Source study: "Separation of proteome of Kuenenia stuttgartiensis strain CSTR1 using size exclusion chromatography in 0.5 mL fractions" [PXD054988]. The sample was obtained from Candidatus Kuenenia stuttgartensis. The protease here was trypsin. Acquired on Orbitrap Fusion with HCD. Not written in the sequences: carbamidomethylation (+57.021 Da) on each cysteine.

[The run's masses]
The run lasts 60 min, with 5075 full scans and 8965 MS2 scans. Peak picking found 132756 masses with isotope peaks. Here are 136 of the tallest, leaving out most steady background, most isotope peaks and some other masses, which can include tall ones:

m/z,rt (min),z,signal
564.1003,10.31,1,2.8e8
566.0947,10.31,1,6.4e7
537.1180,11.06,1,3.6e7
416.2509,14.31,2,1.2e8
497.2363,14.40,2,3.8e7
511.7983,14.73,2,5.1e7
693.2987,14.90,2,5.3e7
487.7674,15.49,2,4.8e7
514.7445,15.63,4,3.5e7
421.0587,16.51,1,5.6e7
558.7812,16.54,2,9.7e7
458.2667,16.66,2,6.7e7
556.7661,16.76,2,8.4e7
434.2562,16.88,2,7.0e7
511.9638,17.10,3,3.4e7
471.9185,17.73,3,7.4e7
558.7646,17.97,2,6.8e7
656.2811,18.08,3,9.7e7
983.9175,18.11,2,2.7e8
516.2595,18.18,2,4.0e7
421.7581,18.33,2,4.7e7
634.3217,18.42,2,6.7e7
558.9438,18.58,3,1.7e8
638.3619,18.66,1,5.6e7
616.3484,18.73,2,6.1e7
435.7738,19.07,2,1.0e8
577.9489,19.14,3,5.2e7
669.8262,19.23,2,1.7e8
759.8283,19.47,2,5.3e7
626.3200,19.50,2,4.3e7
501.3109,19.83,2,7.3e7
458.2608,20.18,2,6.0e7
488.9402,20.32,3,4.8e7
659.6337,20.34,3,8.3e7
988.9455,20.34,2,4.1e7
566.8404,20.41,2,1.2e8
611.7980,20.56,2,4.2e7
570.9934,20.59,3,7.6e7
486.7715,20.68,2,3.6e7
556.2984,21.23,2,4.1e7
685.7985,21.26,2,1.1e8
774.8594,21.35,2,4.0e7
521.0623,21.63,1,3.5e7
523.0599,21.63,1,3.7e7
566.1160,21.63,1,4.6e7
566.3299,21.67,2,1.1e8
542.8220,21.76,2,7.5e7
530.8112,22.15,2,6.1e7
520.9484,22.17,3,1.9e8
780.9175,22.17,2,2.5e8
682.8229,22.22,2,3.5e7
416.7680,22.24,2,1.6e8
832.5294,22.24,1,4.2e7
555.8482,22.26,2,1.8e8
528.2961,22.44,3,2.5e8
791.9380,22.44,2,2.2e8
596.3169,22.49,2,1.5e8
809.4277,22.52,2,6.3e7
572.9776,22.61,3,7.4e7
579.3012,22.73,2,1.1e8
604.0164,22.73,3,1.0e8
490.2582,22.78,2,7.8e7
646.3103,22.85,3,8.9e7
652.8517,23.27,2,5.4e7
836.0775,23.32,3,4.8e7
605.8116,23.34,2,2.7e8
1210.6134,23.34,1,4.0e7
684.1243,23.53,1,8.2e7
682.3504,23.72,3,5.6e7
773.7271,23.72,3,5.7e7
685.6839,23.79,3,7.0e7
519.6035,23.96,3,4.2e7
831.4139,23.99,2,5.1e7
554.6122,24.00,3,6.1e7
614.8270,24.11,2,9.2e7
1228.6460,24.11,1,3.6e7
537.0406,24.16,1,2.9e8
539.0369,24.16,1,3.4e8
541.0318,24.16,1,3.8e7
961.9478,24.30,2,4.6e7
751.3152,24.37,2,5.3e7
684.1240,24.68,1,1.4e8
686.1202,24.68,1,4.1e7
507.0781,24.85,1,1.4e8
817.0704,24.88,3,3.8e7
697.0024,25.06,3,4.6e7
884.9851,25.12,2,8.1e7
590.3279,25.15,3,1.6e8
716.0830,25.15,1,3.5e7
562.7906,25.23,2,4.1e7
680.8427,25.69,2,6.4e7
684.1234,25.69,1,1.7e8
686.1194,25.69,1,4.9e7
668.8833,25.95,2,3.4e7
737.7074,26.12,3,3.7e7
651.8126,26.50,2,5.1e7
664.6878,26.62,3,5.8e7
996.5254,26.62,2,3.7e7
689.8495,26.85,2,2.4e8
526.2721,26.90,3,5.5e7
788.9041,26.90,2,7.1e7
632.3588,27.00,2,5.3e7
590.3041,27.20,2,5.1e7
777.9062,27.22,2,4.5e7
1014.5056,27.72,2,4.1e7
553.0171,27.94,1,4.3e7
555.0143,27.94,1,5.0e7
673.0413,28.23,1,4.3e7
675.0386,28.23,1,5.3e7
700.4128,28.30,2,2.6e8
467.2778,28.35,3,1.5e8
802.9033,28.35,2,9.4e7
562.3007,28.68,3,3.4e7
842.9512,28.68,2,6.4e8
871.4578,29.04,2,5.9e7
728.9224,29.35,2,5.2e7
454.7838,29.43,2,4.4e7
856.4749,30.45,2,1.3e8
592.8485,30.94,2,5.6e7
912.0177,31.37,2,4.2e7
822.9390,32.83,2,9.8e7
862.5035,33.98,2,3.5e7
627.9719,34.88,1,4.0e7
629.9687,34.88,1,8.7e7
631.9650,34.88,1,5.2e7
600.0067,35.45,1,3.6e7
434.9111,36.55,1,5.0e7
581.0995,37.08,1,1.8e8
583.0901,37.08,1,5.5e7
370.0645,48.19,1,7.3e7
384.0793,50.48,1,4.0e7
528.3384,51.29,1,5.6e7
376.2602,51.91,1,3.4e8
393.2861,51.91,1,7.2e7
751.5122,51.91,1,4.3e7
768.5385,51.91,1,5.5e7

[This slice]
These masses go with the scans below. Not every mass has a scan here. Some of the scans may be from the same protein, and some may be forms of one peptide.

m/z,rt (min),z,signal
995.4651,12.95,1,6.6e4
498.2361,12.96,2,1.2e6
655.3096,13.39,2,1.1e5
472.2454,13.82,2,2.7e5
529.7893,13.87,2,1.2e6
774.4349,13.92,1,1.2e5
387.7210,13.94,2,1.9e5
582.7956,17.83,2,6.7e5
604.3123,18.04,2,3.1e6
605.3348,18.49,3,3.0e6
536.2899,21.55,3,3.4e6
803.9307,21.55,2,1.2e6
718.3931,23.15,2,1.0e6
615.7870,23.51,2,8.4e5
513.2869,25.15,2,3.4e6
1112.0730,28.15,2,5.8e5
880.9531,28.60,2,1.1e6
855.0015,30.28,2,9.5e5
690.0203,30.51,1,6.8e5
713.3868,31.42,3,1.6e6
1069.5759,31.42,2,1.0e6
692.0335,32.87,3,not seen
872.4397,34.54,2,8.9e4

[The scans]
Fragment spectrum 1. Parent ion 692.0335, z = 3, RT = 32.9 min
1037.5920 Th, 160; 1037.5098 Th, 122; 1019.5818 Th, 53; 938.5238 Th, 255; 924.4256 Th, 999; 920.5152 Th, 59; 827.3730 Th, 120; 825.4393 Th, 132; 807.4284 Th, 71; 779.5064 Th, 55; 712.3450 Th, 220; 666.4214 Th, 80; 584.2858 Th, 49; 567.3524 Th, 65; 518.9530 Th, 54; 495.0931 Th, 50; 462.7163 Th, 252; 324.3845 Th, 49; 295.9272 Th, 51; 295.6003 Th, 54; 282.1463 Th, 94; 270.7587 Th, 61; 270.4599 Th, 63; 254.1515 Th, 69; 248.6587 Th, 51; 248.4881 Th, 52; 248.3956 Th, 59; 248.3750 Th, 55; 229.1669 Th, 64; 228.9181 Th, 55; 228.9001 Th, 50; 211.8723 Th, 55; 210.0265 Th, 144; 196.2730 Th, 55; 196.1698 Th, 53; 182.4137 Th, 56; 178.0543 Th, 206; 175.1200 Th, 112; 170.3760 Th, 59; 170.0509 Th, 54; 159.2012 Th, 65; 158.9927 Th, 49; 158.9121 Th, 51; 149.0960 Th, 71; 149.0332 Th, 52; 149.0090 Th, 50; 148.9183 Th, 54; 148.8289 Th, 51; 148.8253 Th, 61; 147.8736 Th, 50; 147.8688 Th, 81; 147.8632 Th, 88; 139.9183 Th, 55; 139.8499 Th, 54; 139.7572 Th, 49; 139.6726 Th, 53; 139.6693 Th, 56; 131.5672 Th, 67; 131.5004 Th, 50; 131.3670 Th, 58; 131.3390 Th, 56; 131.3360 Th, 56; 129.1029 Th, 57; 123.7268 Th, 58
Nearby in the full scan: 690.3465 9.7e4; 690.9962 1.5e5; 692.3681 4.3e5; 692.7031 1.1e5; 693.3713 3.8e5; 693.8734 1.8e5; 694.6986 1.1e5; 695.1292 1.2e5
Putative peptide: EEIKPLDIVIPDQFFDR
Probability: 99%
Interpreted peaks:
175.12 → y1
462.72 → y7++
584.29 → y4
712.35 → y5
807.43 → b7-H2O
825.44 → b7
827.37 → y6
920.52 → b8-H2O
924.43 → y7
938.52 → b8
1019.58 → b9-H2O
1037.51 → y8
1037.59 → b9

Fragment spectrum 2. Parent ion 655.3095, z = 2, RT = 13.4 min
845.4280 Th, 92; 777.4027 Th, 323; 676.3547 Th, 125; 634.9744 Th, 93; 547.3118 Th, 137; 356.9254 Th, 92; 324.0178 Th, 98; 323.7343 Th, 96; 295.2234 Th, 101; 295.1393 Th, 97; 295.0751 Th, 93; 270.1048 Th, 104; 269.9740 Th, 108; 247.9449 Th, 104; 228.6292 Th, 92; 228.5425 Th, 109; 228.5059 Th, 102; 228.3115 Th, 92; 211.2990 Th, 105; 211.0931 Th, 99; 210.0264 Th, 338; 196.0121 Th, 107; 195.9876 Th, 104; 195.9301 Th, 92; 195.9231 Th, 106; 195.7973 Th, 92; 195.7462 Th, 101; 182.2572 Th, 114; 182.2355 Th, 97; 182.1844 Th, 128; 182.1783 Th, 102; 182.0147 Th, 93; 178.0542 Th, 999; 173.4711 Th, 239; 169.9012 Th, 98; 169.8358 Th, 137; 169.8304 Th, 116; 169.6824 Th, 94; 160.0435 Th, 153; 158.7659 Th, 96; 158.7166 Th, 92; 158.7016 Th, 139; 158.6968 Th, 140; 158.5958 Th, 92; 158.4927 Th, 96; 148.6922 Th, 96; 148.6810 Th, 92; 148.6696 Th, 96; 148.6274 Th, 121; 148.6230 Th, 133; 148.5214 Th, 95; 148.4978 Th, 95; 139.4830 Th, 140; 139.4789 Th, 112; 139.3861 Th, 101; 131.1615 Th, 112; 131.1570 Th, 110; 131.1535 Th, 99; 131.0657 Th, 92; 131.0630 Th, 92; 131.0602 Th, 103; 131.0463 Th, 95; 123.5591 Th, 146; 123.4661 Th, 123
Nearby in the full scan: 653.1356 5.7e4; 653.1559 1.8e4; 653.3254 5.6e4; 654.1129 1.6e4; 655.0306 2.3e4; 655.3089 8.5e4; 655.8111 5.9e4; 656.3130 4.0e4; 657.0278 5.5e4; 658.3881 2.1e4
Putative peptide: ESSTQTEGELTK
Probability: 90%
Interpreted peaks:
547.31 → y5
676.35 → y6
777.40 → y7

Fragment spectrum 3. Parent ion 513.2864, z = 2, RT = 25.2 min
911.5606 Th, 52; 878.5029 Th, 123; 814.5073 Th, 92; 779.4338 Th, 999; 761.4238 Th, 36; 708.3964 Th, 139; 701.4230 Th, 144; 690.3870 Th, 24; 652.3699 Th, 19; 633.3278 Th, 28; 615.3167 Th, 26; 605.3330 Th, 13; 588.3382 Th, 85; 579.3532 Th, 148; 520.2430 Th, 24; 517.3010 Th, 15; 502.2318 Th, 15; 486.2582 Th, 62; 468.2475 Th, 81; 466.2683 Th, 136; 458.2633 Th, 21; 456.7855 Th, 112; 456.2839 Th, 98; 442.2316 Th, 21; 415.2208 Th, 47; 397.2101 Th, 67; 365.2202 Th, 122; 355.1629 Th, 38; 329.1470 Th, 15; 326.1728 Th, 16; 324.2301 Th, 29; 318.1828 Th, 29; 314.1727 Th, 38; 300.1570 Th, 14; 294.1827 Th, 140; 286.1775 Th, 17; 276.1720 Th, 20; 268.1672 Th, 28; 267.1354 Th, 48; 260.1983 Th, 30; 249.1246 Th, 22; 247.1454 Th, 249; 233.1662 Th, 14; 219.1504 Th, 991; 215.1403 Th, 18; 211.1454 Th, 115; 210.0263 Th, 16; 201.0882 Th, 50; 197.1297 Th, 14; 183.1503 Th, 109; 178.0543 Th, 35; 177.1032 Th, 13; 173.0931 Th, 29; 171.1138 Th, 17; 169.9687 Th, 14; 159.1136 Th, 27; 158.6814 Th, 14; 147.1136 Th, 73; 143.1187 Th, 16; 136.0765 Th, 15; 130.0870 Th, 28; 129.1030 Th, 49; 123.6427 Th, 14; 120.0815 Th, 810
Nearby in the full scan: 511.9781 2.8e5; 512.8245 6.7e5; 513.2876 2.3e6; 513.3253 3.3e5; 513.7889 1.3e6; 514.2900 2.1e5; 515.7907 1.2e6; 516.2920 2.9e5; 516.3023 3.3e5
Putative peptide: FVAELTAFK
Probability: 99%
Interpreted peaks:
120.08 → imm. F
129.10 → y1-H2O
130.09 → y1-NH3
143.12 → internal VA-CO
147.11 → y1
171.11 → internal VA
173.09 → internal TA
197.13 → internal LT-H2O
201.09 → internal AE
215.14 → internal LT
219.15 → a2
247.15 → b2
268.17 → internal LTA-H2O
276.17 → y2-H2O
286.18 → internal LTA
294.18 → y2
300.16 → internal VAE
314.17 → internal AEL
318.18 → b3
365.22 → y3
415.22 → internal AELT
466.27 → y4
579.35 → y5
690.39 → y6-H2O
708.40 → y6
761.42 → y7-H2O
779.43 → y7
878.50 → y8

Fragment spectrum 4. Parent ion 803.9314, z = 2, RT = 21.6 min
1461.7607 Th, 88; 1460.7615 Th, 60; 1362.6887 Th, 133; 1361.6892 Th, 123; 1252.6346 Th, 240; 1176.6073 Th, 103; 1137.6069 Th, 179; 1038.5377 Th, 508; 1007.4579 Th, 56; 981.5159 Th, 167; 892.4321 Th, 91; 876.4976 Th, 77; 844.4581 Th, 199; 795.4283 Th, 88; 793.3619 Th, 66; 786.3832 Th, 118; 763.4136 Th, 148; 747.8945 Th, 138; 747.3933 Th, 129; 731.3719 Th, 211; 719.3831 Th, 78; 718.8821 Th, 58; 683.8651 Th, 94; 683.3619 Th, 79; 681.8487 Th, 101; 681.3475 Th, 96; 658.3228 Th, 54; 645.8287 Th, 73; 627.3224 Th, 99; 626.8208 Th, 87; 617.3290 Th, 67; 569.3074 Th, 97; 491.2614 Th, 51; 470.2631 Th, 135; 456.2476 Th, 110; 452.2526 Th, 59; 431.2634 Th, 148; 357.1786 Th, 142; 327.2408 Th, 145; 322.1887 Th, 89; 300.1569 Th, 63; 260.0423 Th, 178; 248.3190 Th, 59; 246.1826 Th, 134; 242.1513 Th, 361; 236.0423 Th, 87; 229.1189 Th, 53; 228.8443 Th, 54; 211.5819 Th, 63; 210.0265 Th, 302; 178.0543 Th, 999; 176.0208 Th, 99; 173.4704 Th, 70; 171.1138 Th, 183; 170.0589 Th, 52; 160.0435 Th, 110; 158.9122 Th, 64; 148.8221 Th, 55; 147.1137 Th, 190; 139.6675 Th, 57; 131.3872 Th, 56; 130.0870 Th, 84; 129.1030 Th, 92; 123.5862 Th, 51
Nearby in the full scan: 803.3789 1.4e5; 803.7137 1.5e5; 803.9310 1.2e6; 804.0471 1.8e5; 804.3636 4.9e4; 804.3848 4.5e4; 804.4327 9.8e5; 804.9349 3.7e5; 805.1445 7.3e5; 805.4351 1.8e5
Putative peptide: IGAIDVGHLNADNAVK
Probability: 99%
Interpreted peaks:
129.10 → y1-H2O
130.09 → y1-NH3
147.11 → y1
171.11 → b2
229.12 → internal ID
242.15 → b3
246.18 → y2
300.16 → internal AID
357.18 → internal GAID
431.26 → y4
452.25 → b5-H2O
470.26 → b5
491.26 → y9++
569.31 → y11++
617.33 → y6
626.82 → y12++
627.32 → y12++ iso1
645.83 → b13++
681.35 → b14++
681.85 → b14++ iso1
683.36 → y13++
683.87 → y13++ iso1
718.88 → y14++
719.38 → y14++ iso1
731.37 → y7
747.39 → y15++
747.89 → y15++ iso1
763.41 → b8
795.43 → p-NH3++
844.46 → y8
876.50 → b9
981.52 → y9
1038.54 → y10
1137.61 → y11
1176.61 → b12
1252.63 → y12
1361.69 → b14
1362.69 → b14 iso1
1460.76 → b15
1461.76 → b15 iso1

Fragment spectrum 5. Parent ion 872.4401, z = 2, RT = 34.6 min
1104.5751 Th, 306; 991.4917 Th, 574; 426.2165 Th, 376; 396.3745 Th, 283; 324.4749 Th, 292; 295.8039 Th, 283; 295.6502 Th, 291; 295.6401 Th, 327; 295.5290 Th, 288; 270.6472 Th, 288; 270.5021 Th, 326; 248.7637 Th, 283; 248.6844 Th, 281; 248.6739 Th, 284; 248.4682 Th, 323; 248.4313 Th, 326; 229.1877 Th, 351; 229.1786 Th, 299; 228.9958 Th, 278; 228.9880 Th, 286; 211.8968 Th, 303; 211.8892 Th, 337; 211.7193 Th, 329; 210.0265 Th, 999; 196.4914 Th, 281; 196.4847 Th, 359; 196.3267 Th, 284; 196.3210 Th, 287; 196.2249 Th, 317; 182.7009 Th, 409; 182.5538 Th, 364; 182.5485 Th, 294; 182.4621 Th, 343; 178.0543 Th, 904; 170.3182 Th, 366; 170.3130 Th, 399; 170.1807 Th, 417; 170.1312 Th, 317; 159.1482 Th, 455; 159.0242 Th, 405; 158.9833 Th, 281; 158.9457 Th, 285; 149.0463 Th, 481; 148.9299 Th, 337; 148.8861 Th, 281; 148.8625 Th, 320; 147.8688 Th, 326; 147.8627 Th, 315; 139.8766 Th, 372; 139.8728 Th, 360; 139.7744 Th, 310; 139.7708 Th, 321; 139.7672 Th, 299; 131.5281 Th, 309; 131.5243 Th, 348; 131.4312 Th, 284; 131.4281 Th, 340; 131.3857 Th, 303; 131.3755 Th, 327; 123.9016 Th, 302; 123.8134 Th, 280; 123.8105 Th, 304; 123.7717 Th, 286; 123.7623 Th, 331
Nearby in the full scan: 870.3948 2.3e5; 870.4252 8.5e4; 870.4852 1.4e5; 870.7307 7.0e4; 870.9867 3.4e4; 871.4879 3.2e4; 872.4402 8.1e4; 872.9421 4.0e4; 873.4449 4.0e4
Putative peptide: (pyro)-QWGVSVIGMTNLQEAK
Probability: 60%
Interpreted peaks:
991.49 → y9
1104.58 → y10

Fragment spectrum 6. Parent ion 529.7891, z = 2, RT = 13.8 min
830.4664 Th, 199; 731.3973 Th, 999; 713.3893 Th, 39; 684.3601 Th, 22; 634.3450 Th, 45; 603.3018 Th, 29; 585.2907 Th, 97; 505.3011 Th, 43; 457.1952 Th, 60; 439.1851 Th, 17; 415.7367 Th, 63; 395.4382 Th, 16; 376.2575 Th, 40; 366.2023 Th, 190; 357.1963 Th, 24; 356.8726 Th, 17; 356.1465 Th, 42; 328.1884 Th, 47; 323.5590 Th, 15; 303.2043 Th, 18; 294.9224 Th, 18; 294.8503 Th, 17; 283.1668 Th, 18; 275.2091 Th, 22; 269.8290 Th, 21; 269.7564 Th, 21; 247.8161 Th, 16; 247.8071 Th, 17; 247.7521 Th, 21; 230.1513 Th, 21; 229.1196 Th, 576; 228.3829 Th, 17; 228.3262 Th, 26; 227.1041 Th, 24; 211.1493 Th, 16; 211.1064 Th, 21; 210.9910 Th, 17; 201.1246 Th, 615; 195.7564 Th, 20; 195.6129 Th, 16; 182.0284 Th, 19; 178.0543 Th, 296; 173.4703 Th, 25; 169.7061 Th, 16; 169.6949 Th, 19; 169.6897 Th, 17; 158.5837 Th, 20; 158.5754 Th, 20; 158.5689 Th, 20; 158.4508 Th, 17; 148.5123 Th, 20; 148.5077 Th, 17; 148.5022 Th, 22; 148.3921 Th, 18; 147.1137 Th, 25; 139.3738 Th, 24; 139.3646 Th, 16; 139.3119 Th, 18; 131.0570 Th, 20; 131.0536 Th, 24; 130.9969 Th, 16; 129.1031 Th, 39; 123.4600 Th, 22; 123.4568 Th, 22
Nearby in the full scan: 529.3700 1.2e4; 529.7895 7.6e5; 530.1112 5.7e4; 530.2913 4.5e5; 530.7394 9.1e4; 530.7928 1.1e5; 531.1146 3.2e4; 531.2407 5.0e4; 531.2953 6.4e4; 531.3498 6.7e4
Putative peptide: DIVPEETKK
Probability: 99%
Interpreted peaks:
129.10 → y1-H2O
147.11 → y1
201.12 → a2
211.11 → b2-H2O
227.10 → internal PE
229.12 → b2
230.15 → internal TK
275.21 → y2
328.19 → b3
356.15 → internal PEE
357.20 → y6-H2O++
366.20 → y6++
376.26 → y3
415.74 → y7++
457.20 → internal PEET
505.30 → y4
585.29 → internal PEETK
634.35 → y5
713.39 → y6-H2O
731.40 → y6
830.47 → y7

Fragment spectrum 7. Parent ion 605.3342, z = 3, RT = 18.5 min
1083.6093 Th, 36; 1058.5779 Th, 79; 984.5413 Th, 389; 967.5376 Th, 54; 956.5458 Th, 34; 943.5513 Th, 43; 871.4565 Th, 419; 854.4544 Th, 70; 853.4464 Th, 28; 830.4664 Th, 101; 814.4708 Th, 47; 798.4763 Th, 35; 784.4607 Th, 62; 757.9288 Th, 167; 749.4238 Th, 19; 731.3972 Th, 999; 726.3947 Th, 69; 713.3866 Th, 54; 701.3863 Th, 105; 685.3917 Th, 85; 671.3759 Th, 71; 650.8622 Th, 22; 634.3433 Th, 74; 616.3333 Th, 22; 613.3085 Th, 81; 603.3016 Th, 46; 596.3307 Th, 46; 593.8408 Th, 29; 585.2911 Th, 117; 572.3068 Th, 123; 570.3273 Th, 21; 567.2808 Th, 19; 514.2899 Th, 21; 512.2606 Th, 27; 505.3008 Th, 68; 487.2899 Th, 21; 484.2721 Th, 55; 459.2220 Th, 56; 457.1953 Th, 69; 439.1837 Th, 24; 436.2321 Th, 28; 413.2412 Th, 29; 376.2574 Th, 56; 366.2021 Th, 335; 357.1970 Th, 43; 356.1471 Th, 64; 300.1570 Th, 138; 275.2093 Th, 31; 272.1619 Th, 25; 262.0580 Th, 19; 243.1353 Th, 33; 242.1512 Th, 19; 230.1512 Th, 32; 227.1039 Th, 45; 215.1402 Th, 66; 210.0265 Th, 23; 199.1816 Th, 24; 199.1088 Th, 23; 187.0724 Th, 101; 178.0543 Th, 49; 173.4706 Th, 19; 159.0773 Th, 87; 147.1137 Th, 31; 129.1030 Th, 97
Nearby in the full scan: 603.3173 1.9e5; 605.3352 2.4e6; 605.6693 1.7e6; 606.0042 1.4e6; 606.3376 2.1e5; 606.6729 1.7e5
Compared with scan 6, this peptide measures about 755.42 Da heavier. Shared peaks include scan 6's y1, y2, y3, y4, y5, y6, y6++ and y7. Moved by the same mass: scan 6's b2 to 984.54 (b9 here), b3 to 1083.61 (b10 here).
Putative peptide: DAIITNKDIVPEETKK
Probability: 99%
Interpreted peaks:
129.10 → y1-H2O
147.11 → y1
159.08 → a2
187.07 → b2
199.11 → internal PE-CO
215.14 → internal IT
227.10 → internal PE
230.15 → internal TK
272.16 → a3
275.21 → y2
300.16 → b3
356.15 → internal PEE
357.20 → y6-H2O++
366.20 → y6++
376.26 → y3
413.24 → b4
436.23 → b8++
457.20 → internal PEET
459.22 → internal TNKD
487.29 → y4-H2O
505.30 → y4
514.29 → b5
585.29 → internal PEETK
593.84 → y10++
616.33 → y5-H2O
634.34 → y5
650.86 → y11++
701.39 → y12++
713.39 → y6-H2O
731.40 → y6
757.93 → y13++
814.47 → y14++
830.47 → y7
853.45 → b8-H2O
871.46 → b8
943.55 → y8
956.55 → a9
984.54 → b9
1058.58 → y9
1083.61 → b10

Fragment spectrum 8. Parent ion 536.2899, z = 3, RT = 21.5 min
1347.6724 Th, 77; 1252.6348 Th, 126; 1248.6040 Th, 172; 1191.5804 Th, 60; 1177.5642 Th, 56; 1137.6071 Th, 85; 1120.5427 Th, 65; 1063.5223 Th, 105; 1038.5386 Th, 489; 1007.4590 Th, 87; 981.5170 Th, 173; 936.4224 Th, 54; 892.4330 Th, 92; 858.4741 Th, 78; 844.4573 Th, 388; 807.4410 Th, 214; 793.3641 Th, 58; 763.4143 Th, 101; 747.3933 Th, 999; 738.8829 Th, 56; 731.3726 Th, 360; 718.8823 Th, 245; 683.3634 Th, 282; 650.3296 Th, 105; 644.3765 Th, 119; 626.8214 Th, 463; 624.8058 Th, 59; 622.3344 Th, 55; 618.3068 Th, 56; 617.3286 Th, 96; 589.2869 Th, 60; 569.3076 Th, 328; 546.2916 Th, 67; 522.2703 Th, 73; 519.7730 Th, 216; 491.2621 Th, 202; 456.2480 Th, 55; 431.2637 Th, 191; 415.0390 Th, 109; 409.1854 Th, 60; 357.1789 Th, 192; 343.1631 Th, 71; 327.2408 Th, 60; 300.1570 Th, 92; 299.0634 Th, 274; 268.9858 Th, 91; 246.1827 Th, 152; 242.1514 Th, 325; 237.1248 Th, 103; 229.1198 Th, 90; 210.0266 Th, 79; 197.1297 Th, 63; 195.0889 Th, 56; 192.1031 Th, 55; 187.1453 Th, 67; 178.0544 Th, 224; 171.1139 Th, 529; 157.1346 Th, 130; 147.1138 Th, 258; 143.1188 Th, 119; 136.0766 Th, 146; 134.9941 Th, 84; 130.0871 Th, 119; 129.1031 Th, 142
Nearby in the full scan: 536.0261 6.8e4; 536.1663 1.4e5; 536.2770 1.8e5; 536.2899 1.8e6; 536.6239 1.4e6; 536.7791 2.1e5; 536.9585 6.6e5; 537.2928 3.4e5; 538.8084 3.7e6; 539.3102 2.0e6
Same neutral mass as scan 4, in a different charge state and at about the same time. Shared peaks include scan 4's y10, y11, y11++, y12, y12++, y13++, y14++ and y15++.
Putative peptide: IGAIDVGHLNADNAVK
Probability: 99%
Interpreted peaks:
129.10 → y1-H2O
130.09 → y1-NH3
143.12 → a2
147.11 → y1
171.11 → b2
195.09 → internal GH
229.12 → internal ID
242.15 → b3
246.18 → y2
300.16 → internal AID
357.18 → internal GAID
409.19 → internal DVGH
431.26 → y4
491.26 → y9++
519.77 → y10++
546.29 → y5
569.31 → y11++
617.33 → y6
618.31 → y12-NH3++
626.82 → y12++
683.36 → y13++
718.88 → y14++
731.37 → y7
738.88 → y15-NH3++
747.39 → y15++
763.41 → b8
844.46 → y8
981.52 → y9
1038.54 → y10
1137.61 → y11
1252.63 → y12

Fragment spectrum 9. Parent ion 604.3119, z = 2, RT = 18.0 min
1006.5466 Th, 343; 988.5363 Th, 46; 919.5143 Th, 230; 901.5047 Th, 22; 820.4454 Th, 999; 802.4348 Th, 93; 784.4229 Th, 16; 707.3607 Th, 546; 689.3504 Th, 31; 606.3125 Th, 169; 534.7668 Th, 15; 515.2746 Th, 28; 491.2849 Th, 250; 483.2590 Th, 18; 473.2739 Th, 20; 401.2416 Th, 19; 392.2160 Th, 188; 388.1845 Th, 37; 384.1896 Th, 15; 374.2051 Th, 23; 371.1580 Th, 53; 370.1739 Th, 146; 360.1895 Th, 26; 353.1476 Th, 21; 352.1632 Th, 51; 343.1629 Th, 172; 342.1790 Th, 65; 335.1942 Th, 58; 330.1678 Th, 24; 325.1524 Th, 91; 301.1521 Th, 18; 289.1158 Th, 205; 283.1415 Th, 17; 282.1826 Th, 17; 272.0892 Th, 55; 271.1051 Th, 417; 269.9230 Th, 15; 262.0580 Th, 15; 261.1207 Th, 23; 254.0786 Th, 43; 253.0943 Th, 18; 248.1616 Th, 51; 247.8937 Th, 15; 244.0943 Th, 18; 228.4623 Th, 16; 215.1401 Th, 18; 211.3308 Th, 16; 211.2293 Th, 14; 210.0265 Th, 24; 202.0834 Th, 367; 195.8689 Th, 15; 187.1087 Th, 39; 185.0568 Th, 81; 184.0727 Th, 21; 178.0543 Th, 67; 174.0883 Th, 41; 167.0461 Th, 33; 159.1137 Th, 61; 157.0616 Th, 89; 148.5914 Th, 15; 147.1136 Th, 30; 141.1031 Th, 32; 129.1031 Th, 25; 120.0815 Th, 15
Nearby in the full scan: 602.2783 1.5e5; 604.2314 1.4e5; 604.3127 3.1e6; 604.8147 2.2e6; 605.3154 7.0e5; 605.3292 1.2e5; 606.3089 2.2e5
Putative peptide: SNSVLTDVGSTK
Probability: 99%
Interpreted peaks:
129.10 → y1-H2O
147.11 → y1
159.11 → internal SV-CO
174.09 → a2
184.07 → b2-H2O
185.06 → b2-NH3
187.11 → internal SV
202.08 → b2
215.14 → internal LT
248.16 → y2
261.12 → a3
271.11 → b3-H2O
272.09 → b3-NH3
283.14 → internal NSV-H2O
289.12 → b3
301.15 → internal NSV
330.17 → internal LTD
335.19 → y3
360.19 → a4
370.17 → b4-H2O
371.16 → b4-NH3
374.21 → y4-H2O
388.18 → b4
392.22 → y4
401.24 → internal SVLT
473.27 → y5-H2O
483.26 → b5-H2O
491.28 → y5
606.31 → y6
689.35 → y7-H2O
707.36 → y7
802.43 → y8-H2O
820.45 → y8
901.50 → y9-H2O
919.51 → y9
988.54 → y10-H2O
1006.55 → y10

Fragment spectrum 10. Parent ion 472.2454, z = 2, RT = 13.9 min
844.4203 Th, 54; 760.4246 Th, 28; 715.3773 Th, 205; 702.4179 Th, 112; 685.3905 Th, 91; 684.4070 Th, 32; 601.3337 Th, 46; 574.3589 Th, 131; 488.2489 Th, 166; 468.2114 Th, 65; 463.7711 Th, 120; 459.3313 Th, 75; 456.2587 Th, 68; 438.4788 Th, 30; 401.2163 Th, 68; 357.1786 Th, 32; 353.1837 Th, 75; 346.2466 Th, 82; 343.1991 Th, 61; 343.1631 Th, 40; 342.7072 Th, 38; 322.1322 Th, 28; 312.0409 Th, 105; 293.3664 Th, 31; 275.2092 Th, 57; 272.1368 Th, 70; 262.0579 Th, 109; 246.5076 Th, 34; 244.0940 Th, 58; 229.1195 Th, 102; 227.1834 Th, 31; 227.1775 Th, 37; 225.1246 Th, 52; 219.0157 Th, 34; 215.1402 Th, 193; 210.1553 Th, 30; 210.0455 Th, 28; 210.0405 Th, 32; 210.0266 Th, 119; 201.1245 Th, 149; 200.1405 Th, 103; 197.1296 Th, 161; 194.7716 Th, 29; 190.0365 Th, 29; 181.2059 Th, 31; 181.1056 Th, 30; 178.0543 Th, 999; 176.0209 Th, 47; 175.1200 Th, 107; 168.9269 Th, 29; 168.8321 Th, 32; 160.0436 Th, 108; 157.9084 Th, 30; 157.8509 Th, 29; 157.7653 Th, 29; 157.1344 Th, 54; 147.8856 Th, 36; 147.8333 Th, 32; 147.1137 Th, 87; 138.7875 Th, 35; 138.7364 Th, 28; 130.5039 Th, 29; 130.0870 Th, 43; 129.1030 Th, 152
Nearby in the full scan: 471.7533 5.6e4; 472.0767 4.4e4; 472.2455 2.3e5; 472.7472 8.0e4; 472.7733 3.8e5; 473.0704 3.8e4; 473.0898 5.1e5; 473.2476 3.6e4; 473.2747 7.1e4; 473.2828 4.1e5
Putative peptide: VENISPER
Probability: 99%
Interpreted peaks:
175.12 → y1
201.12 → a2
229.12 → b2
343.16 → b3
401.22 → y3
488.25 → y4
601.33 → y5
715.38 → y6
844.42 → y7

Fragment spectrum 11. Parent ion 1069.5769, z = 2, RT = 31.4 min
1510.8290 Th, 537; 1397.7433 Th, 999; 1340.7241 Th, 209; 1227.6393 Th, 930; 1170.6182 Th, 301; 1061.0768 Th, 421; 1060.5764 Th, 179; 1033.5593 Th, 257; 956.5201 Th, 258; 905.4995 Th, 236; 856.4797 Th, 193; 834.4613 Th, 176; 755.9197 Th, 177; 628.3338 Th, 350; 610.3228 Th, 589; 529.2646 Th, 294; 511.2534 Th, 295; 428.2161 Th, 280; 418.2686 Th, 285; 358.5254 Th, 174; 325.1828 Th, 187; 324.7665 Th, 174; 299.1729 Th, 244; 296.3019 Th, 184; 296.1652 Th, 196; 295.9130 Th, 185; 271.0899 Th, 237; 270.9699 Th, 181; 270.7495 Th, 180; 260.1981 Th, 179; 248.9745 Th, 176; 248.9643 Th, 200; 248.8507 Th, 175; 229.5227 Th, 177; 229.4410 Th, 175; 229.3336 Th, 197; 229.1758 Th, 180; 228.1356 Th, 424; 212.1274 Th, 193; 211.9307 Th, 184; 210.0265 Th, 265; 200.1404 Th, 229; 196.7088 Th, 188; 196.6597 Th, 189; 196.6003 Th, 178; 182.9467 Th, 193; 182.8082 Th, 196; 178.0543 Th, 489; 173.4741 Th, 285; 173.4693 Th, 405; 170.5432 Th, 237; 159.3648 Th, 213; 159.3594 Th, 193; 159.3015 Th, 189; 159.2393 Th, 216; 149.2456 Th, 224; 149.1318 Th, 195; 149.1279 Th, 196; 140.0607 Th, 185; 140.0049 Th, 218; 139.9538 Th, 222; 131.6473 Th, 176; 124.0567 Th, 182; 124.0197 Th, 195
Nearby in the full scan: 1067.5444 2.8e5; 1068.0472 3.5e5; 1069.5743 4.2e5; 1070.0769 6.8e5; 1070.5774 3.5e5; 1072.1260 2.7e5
Putative peptide: NLAETVIGIGHQASSLESALK
Probability: 99%
Interpreted peaks:
200.14 → a2
228.14 → b2
260.20 → y2
299.17 → b3
418.27 → y4
428.22 → b4
511.25 → b5-H2O
529.26 → b5
610.32 → b6-H2O
628.33 → b6
755.92 → y15++
834.46 → y8
905.50 → y9
1033.56 → y10
1060.58 → p-H2O++
1061.08 → p-NH3++
1170.62 → y11
1227.64 → y12
1340.72 → y13
1397.74 → y14
1510.83 → y15

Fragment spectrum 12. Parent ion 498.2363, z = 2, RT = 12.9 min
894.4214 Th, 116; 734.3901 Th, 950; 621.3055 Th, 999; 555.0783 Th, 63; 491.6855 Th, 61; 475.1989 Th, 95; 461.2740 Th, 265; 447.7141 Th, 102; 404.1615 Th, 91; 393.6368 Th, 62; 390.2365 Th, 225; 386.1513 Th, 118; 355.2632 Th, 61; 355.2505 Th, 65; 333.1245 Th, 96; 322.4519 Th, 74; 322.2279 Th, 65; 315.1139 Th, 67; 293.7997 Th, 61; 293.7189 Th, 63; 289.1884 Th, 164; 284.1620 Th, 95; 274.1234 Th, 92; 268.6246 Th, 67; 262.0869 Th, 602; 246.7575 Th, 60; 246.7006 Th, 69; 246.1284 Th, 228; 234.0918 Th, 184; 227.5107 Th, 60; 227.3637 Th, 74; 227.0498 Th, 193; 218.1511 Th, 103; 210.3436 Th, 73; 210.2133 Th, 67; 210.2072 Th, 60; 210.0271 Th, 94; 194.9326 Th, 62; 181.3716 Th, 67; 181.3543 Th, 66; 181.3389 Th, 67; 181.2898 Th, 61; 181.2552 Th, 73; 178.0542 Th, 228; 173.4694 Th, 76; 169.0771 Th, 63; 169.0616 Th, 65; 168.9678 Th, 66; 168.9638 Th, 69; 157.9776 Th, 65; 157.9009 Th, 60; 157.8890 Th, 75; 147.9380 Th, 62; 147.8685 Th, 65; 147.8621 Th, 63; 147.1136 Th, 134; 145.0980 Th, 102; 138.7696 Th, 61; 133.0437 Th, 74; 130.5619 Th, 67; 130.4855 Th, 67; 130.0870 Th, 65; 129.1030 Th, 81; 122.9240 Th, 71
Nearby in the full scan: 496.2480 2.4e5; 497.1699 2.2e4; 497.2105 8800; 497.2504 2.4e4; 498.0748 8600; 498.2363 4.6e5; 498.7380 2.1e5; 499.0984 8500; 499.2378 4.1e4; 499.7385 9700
Putative peptide: TCICATAAK
Probability: 99%
Interpreted peaks:
129.10 → y1-H2O
130.09 → y1-NH3
133.04 → imm. C(cam)
147.11 → y1
218.15 → y2
234.09 → a2
246.13 → internal CI-CO
262.09 → b2
274.12 → internal CI
289.19 → y3
315.11 → internal CAT-H2O
333.12 → internal CAT
390.24 → y4
404.16 → internal CATA
447.71 → y8++
461.27 → y5
621.31 → y6
734.39 → y7
894.42 → y8

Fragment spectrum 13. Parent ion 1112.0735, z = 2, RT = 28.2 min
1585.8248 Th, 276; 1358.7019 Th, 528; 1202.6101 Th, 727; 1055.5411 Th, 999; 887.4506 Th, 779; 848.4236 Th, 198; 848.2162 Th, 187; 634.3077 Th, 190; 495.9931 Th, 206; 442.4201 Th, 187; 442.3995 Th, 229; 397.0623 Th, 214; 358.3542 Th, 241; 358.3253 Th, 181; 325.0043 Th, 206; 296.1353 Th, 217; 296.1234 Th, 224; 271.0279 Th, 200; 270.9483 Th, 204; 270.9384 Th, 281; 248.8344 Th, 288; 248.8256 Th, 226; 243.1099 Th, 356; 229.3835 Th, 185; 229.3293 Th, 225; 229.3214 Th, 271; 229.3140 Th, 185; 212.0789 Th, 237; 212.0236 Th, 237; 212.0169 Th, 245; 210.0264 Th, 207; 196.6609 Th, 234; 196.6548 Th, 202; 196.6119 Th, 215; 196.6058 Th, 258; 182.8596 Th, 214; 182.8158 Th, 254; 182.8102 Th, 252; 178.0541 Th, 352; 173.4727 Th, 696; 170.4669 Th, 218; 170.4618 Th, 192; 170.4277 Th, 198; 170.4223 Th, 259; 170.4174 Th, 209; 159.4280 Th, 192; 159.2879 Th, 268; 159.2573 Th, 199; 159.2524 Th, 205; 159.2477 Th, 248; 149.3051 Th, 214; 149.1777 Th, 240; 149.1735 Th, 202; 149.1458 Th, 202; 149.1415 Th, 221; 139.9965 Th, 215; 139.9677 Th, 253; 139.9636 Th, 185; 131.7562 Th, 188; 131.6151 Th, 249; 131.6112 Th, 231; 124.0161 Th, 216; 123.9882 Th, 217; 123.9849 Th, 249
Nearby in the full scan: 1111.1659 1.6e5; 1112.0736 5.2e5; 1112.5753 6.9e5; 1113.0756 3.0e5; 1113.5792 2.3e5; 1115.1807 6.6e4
Putative peptide: no confident match

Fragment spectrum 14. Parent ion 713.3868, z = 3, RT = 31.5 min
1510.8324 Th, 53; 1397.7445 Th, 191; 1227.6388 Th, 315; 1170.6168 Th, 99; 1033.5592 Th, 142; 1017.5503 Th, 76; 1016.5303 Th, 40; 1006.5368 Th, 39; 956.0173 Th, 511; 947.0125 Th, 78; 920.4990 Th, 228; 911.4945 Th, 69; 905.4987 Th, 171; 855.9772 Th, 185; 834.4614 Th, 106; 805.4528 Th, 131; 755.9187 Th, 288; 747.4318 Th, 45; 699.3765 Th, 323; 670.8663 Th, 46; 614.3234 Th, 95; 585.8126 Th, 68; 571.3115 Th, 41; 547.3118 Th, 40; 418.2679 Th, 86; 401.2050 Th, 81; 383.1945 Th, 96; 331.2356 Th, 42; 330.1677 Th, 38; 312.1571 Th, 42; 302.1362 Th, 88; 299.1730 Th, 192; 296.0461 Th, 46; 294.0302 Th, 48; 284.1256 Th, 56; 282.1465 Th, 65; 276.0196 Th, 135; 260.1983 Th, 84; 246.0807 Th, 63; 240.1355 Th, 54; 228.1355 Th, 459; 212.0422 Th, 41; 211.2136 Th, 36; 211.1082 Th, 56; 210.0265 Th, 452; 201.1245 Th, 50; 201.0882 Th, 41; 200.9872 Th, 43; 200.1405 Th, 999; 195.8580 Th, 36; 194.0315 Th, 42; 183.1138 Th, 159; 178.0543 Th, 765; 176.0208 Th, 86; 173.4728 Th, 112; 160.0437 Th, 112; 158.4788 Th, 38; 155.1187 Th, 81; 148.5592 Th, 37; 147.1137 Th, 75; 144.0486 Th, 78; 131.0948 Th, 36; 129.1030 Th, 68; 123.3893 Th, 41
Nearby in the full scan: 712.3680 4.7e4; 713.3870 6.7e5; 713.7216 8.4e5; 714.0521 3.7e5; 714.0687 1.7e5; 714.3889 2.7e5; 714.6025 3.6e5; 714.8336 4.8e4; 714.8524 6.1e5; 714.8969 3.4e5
The same neutral mass as scan 11, at another charge and at about the same time. The peaks in common include that scan's y8, y9, y10, y11, y12, y14, y15 and y15++.
Putative peptide: NLAETVIGIGHQASSLESALK
Probability: 99%
Interpreted peaks:
129.10 → y1-H2O
147.11 → y1
200.14 → a2
201.09 → internal AE
201.12 → y4-NH3++
211.11 → b2-NH3
228.14 → b2
260.20 → y2
282.15 → b3-NH3
284.13 → internal AET-H2O
299.17 → b3
302.14 → internal AET
312.16 → internal ETV-H2O
330.17 → internal ETV
331.24 → y3
401.21 → internal AETV
418.27 → y4
547.31 → y5
585.81 → y11++
614.32 → y12++
670.87 → y13++
699.38 → y14++
747.43 → y7
755.92 → y15++
805.45 → y16++
834.46 → y8
855.98 → y17++
905.50 → y9
911.49 → y18-H2O++
920.50 → y18++
947.01 → y19-H2O++
956.02 → y19++
1016.53 → y10-NH3
1033.56 → y10
1170.62 → y11
1227.64 → y12
1397.74 → y14
1510.83 → y15

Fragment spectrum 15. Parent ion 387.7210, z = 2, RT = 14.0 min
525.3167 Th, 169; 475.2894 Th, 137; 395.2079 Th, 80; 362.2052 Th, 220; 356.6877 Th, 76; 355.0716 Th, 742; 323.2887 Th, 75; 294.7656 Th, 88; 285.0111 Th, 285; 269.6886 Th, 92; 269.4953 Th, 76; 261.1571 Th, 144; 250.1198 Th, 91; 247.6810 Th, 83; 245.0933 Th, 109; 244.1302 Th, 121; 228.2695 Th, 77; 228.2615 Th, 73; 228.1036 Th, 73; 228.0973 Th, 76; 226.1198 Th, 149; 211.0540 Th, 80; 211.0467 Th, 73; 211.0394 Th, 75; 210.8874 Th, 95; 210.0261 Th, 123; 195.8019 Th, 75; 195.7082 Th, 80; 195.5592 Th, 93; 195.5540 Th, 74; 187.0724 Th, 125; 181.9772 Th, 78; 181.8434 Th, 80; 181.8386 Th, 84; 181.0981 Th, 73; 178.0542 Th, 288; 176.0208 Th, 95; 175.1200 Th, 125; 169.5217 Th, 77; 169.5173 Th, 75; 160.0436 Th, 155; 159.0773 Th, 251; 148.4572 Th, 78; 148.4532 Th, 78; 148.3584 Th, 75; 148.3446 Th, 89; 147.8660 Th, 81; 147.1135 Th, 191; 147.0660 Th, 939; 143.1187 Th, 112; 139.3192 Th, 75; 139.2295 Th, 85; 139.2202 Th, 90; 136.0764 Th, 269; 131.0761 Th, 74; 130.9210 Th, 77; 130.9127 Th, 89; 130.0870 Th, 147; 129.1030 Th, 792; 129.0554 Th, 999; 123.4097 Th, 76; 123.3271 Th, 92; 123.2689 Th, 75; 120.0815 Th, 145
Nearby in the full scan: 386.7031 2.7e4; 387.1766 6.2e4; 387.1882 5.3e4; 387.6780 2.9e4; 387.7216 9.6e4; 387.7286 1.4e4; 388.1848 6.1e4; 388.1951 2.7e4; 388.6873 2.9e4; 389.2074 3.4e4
Putative peptide: DAIITNK
Probability: 85%
Interpreted peaks:
129.10 → y1-H2O
130.09 → y1-NH3
147.11 → y1
159.08 → a2
187.07 → b2
244.13 → y2-NH3
261.16 → y2
362.21 → y3
475.29 → y4

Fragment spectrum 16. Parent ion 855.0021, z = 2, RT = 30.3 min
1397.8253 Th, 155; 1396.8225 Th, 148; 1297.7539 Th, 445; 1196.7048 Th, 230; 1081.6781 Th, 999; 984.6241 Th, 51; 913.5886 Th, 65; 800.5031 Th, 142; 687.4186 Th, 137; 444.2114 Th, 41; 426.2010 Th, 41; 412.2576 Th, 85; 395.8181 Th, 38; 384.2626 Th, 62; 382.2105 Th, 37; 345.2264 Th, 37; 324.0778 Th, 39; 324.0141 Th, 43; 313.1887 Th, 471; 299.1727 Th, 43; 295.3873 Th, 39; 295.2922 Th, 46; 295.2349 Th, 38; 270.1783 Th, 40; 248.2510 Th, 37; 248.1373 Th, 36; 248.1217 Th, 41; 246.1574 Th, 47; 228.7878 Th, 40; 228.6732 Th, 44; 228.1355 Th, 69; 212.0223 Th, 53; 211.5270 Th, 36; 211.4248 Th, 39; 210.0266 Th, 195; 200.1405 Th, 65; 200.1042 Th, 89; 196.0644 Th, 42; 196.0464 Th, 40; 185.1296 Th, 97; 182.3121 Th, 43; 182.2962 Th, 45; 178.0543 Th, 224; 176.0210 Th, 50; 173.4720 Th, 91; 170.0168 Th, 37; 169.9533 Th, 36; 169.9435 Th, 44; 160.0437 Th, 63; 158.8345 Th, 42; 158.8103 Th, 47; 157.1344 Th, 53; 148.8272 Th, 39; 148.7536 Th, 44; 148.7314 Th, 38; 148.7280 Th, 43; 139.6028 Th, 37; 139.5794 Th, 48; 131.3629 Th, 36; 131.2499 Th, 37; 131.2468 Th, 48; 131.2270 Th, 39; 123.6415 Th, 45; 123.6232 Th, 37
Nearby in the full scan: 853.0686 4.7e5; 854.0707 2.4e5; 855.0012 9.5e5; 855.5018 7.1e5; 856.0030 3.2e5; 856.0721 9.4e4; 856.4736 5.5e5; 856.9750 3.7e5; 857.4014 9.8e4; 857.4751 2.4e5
Putative peptide: no confident match

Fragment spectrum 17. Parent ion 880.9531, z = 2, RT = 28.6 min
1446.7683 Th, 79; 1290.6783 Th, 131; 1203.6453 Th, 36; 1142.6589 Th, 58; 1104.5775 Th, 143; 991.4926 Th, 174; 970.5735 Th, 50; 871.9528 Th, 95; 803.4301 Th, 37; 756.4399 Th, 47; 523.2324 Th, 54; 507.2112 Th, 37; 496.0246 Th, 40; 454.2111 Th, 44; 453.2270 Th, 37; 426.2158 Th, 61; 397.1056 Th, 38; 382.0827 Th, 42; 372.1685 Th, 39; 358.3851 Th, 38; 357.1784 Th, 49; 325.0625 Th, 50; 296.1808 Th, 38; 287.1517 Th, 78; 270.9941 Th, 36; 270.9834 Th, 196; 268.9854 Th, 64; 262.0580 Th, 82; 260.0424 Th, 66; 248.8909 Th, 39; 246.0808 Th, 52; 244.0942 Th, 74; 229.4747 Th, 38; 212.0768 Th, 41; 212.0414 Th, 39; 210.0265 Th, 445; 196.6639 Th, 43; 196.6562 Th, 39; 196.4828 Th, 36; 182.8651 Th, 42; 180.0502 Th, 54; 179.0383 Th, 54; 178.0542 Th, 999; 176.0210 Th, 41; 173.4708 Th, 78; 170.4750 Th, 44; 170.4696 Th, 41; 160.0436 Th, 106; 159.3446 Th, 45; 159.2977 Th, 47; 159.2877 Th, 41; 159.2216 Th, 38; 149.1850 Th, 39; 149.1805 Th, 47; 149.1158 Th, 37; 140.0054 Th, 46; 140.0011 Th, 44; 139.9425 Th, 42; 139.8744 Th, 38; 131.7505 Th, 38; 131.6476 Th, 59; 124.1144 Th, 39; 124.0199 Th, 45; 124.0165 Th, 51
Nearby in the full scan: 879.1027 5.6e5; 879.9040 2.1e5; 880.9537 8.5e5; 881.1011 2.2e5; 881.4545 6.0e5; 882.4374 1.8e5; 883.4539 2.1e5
Putative peptide: QWGVSVIGMTNLQEAK
Probability: 90%
Interpreted peaks:
287.15 → a2
372.17 → b3
453.23 → b4-H2O
454.21 → b4-NH3
803.43 → y7
871.95 → p-H2O++
991.49 → y9
1104.58 → y10
1203.65 → y11
1290.68 → y12
1446.77 → y14

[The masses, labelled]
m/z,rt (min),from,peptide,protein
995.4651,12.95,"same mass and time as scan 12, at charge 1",TCICATAAK,mtnP
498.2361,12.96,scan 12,TCICATAAK,mtnP
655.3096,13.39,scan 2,ESSTQTEGELTK,Uncharacterized protein (A0A6G7GR69)
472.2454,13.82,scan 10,VENISPER,PheA
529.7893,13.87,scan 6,DIVPEETKK,mtnP
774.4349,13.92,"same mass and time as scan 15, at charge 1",DAIITNK,mtnP
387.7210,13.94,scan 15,DAIITNK,mtnP
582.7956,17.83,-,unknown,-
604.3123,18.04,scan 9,SNSVLTDVGSTK,PheA
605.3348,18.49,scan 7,DAIITNKDIVPEETKK,mtnP
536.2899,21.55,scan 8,IGAIDVGHLNADNAVK,PheA
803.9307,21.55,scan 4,IGAIDVGHLNADNAVK,PheA
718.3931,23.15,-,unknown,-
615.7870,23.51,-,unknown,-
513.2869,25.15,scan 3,FVAELTAFK,PheA
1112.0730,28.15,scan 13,unknown,-
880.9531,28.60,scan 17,QWGVSVIGMTNLQEAK,mtnP
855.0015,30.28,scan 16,unknown,-
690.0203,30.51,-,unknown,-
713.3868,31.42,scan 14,NLAETVIGIGHQASSLESALK,PheA
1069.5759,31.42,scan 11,NLAETVIGIGHQASSLESALK,PheA
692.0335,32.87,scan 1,EEIKPLDIVIPDQFFDR,mtnP
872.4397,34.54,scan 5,(pyro)-QWGVSVIGMTNLQEAK (uncertain),"mtnP, if the peptide is right"

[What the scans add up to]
- Scans 1, 6, 7, 12, 15 and 17: 6 peptides of Purine nucleoside phosphorylase (mtnP, A0A6G7GQF8, Kuenenia stuttgartiensis). These scans cover residues 94-110, 177-192 and 252-276 of its 287 residues. Scan 5 may belong here too.
- Scans 3, 4, 8, 9, 10, 11 and 14: 5 peptides of Prephenate dehydrogenase (PheA, Q1Q6R0, Kuenenia stuttgartiensis). These scans cover residues 27-63, 90-101, 171-178 and 245-253 of its 289 residues.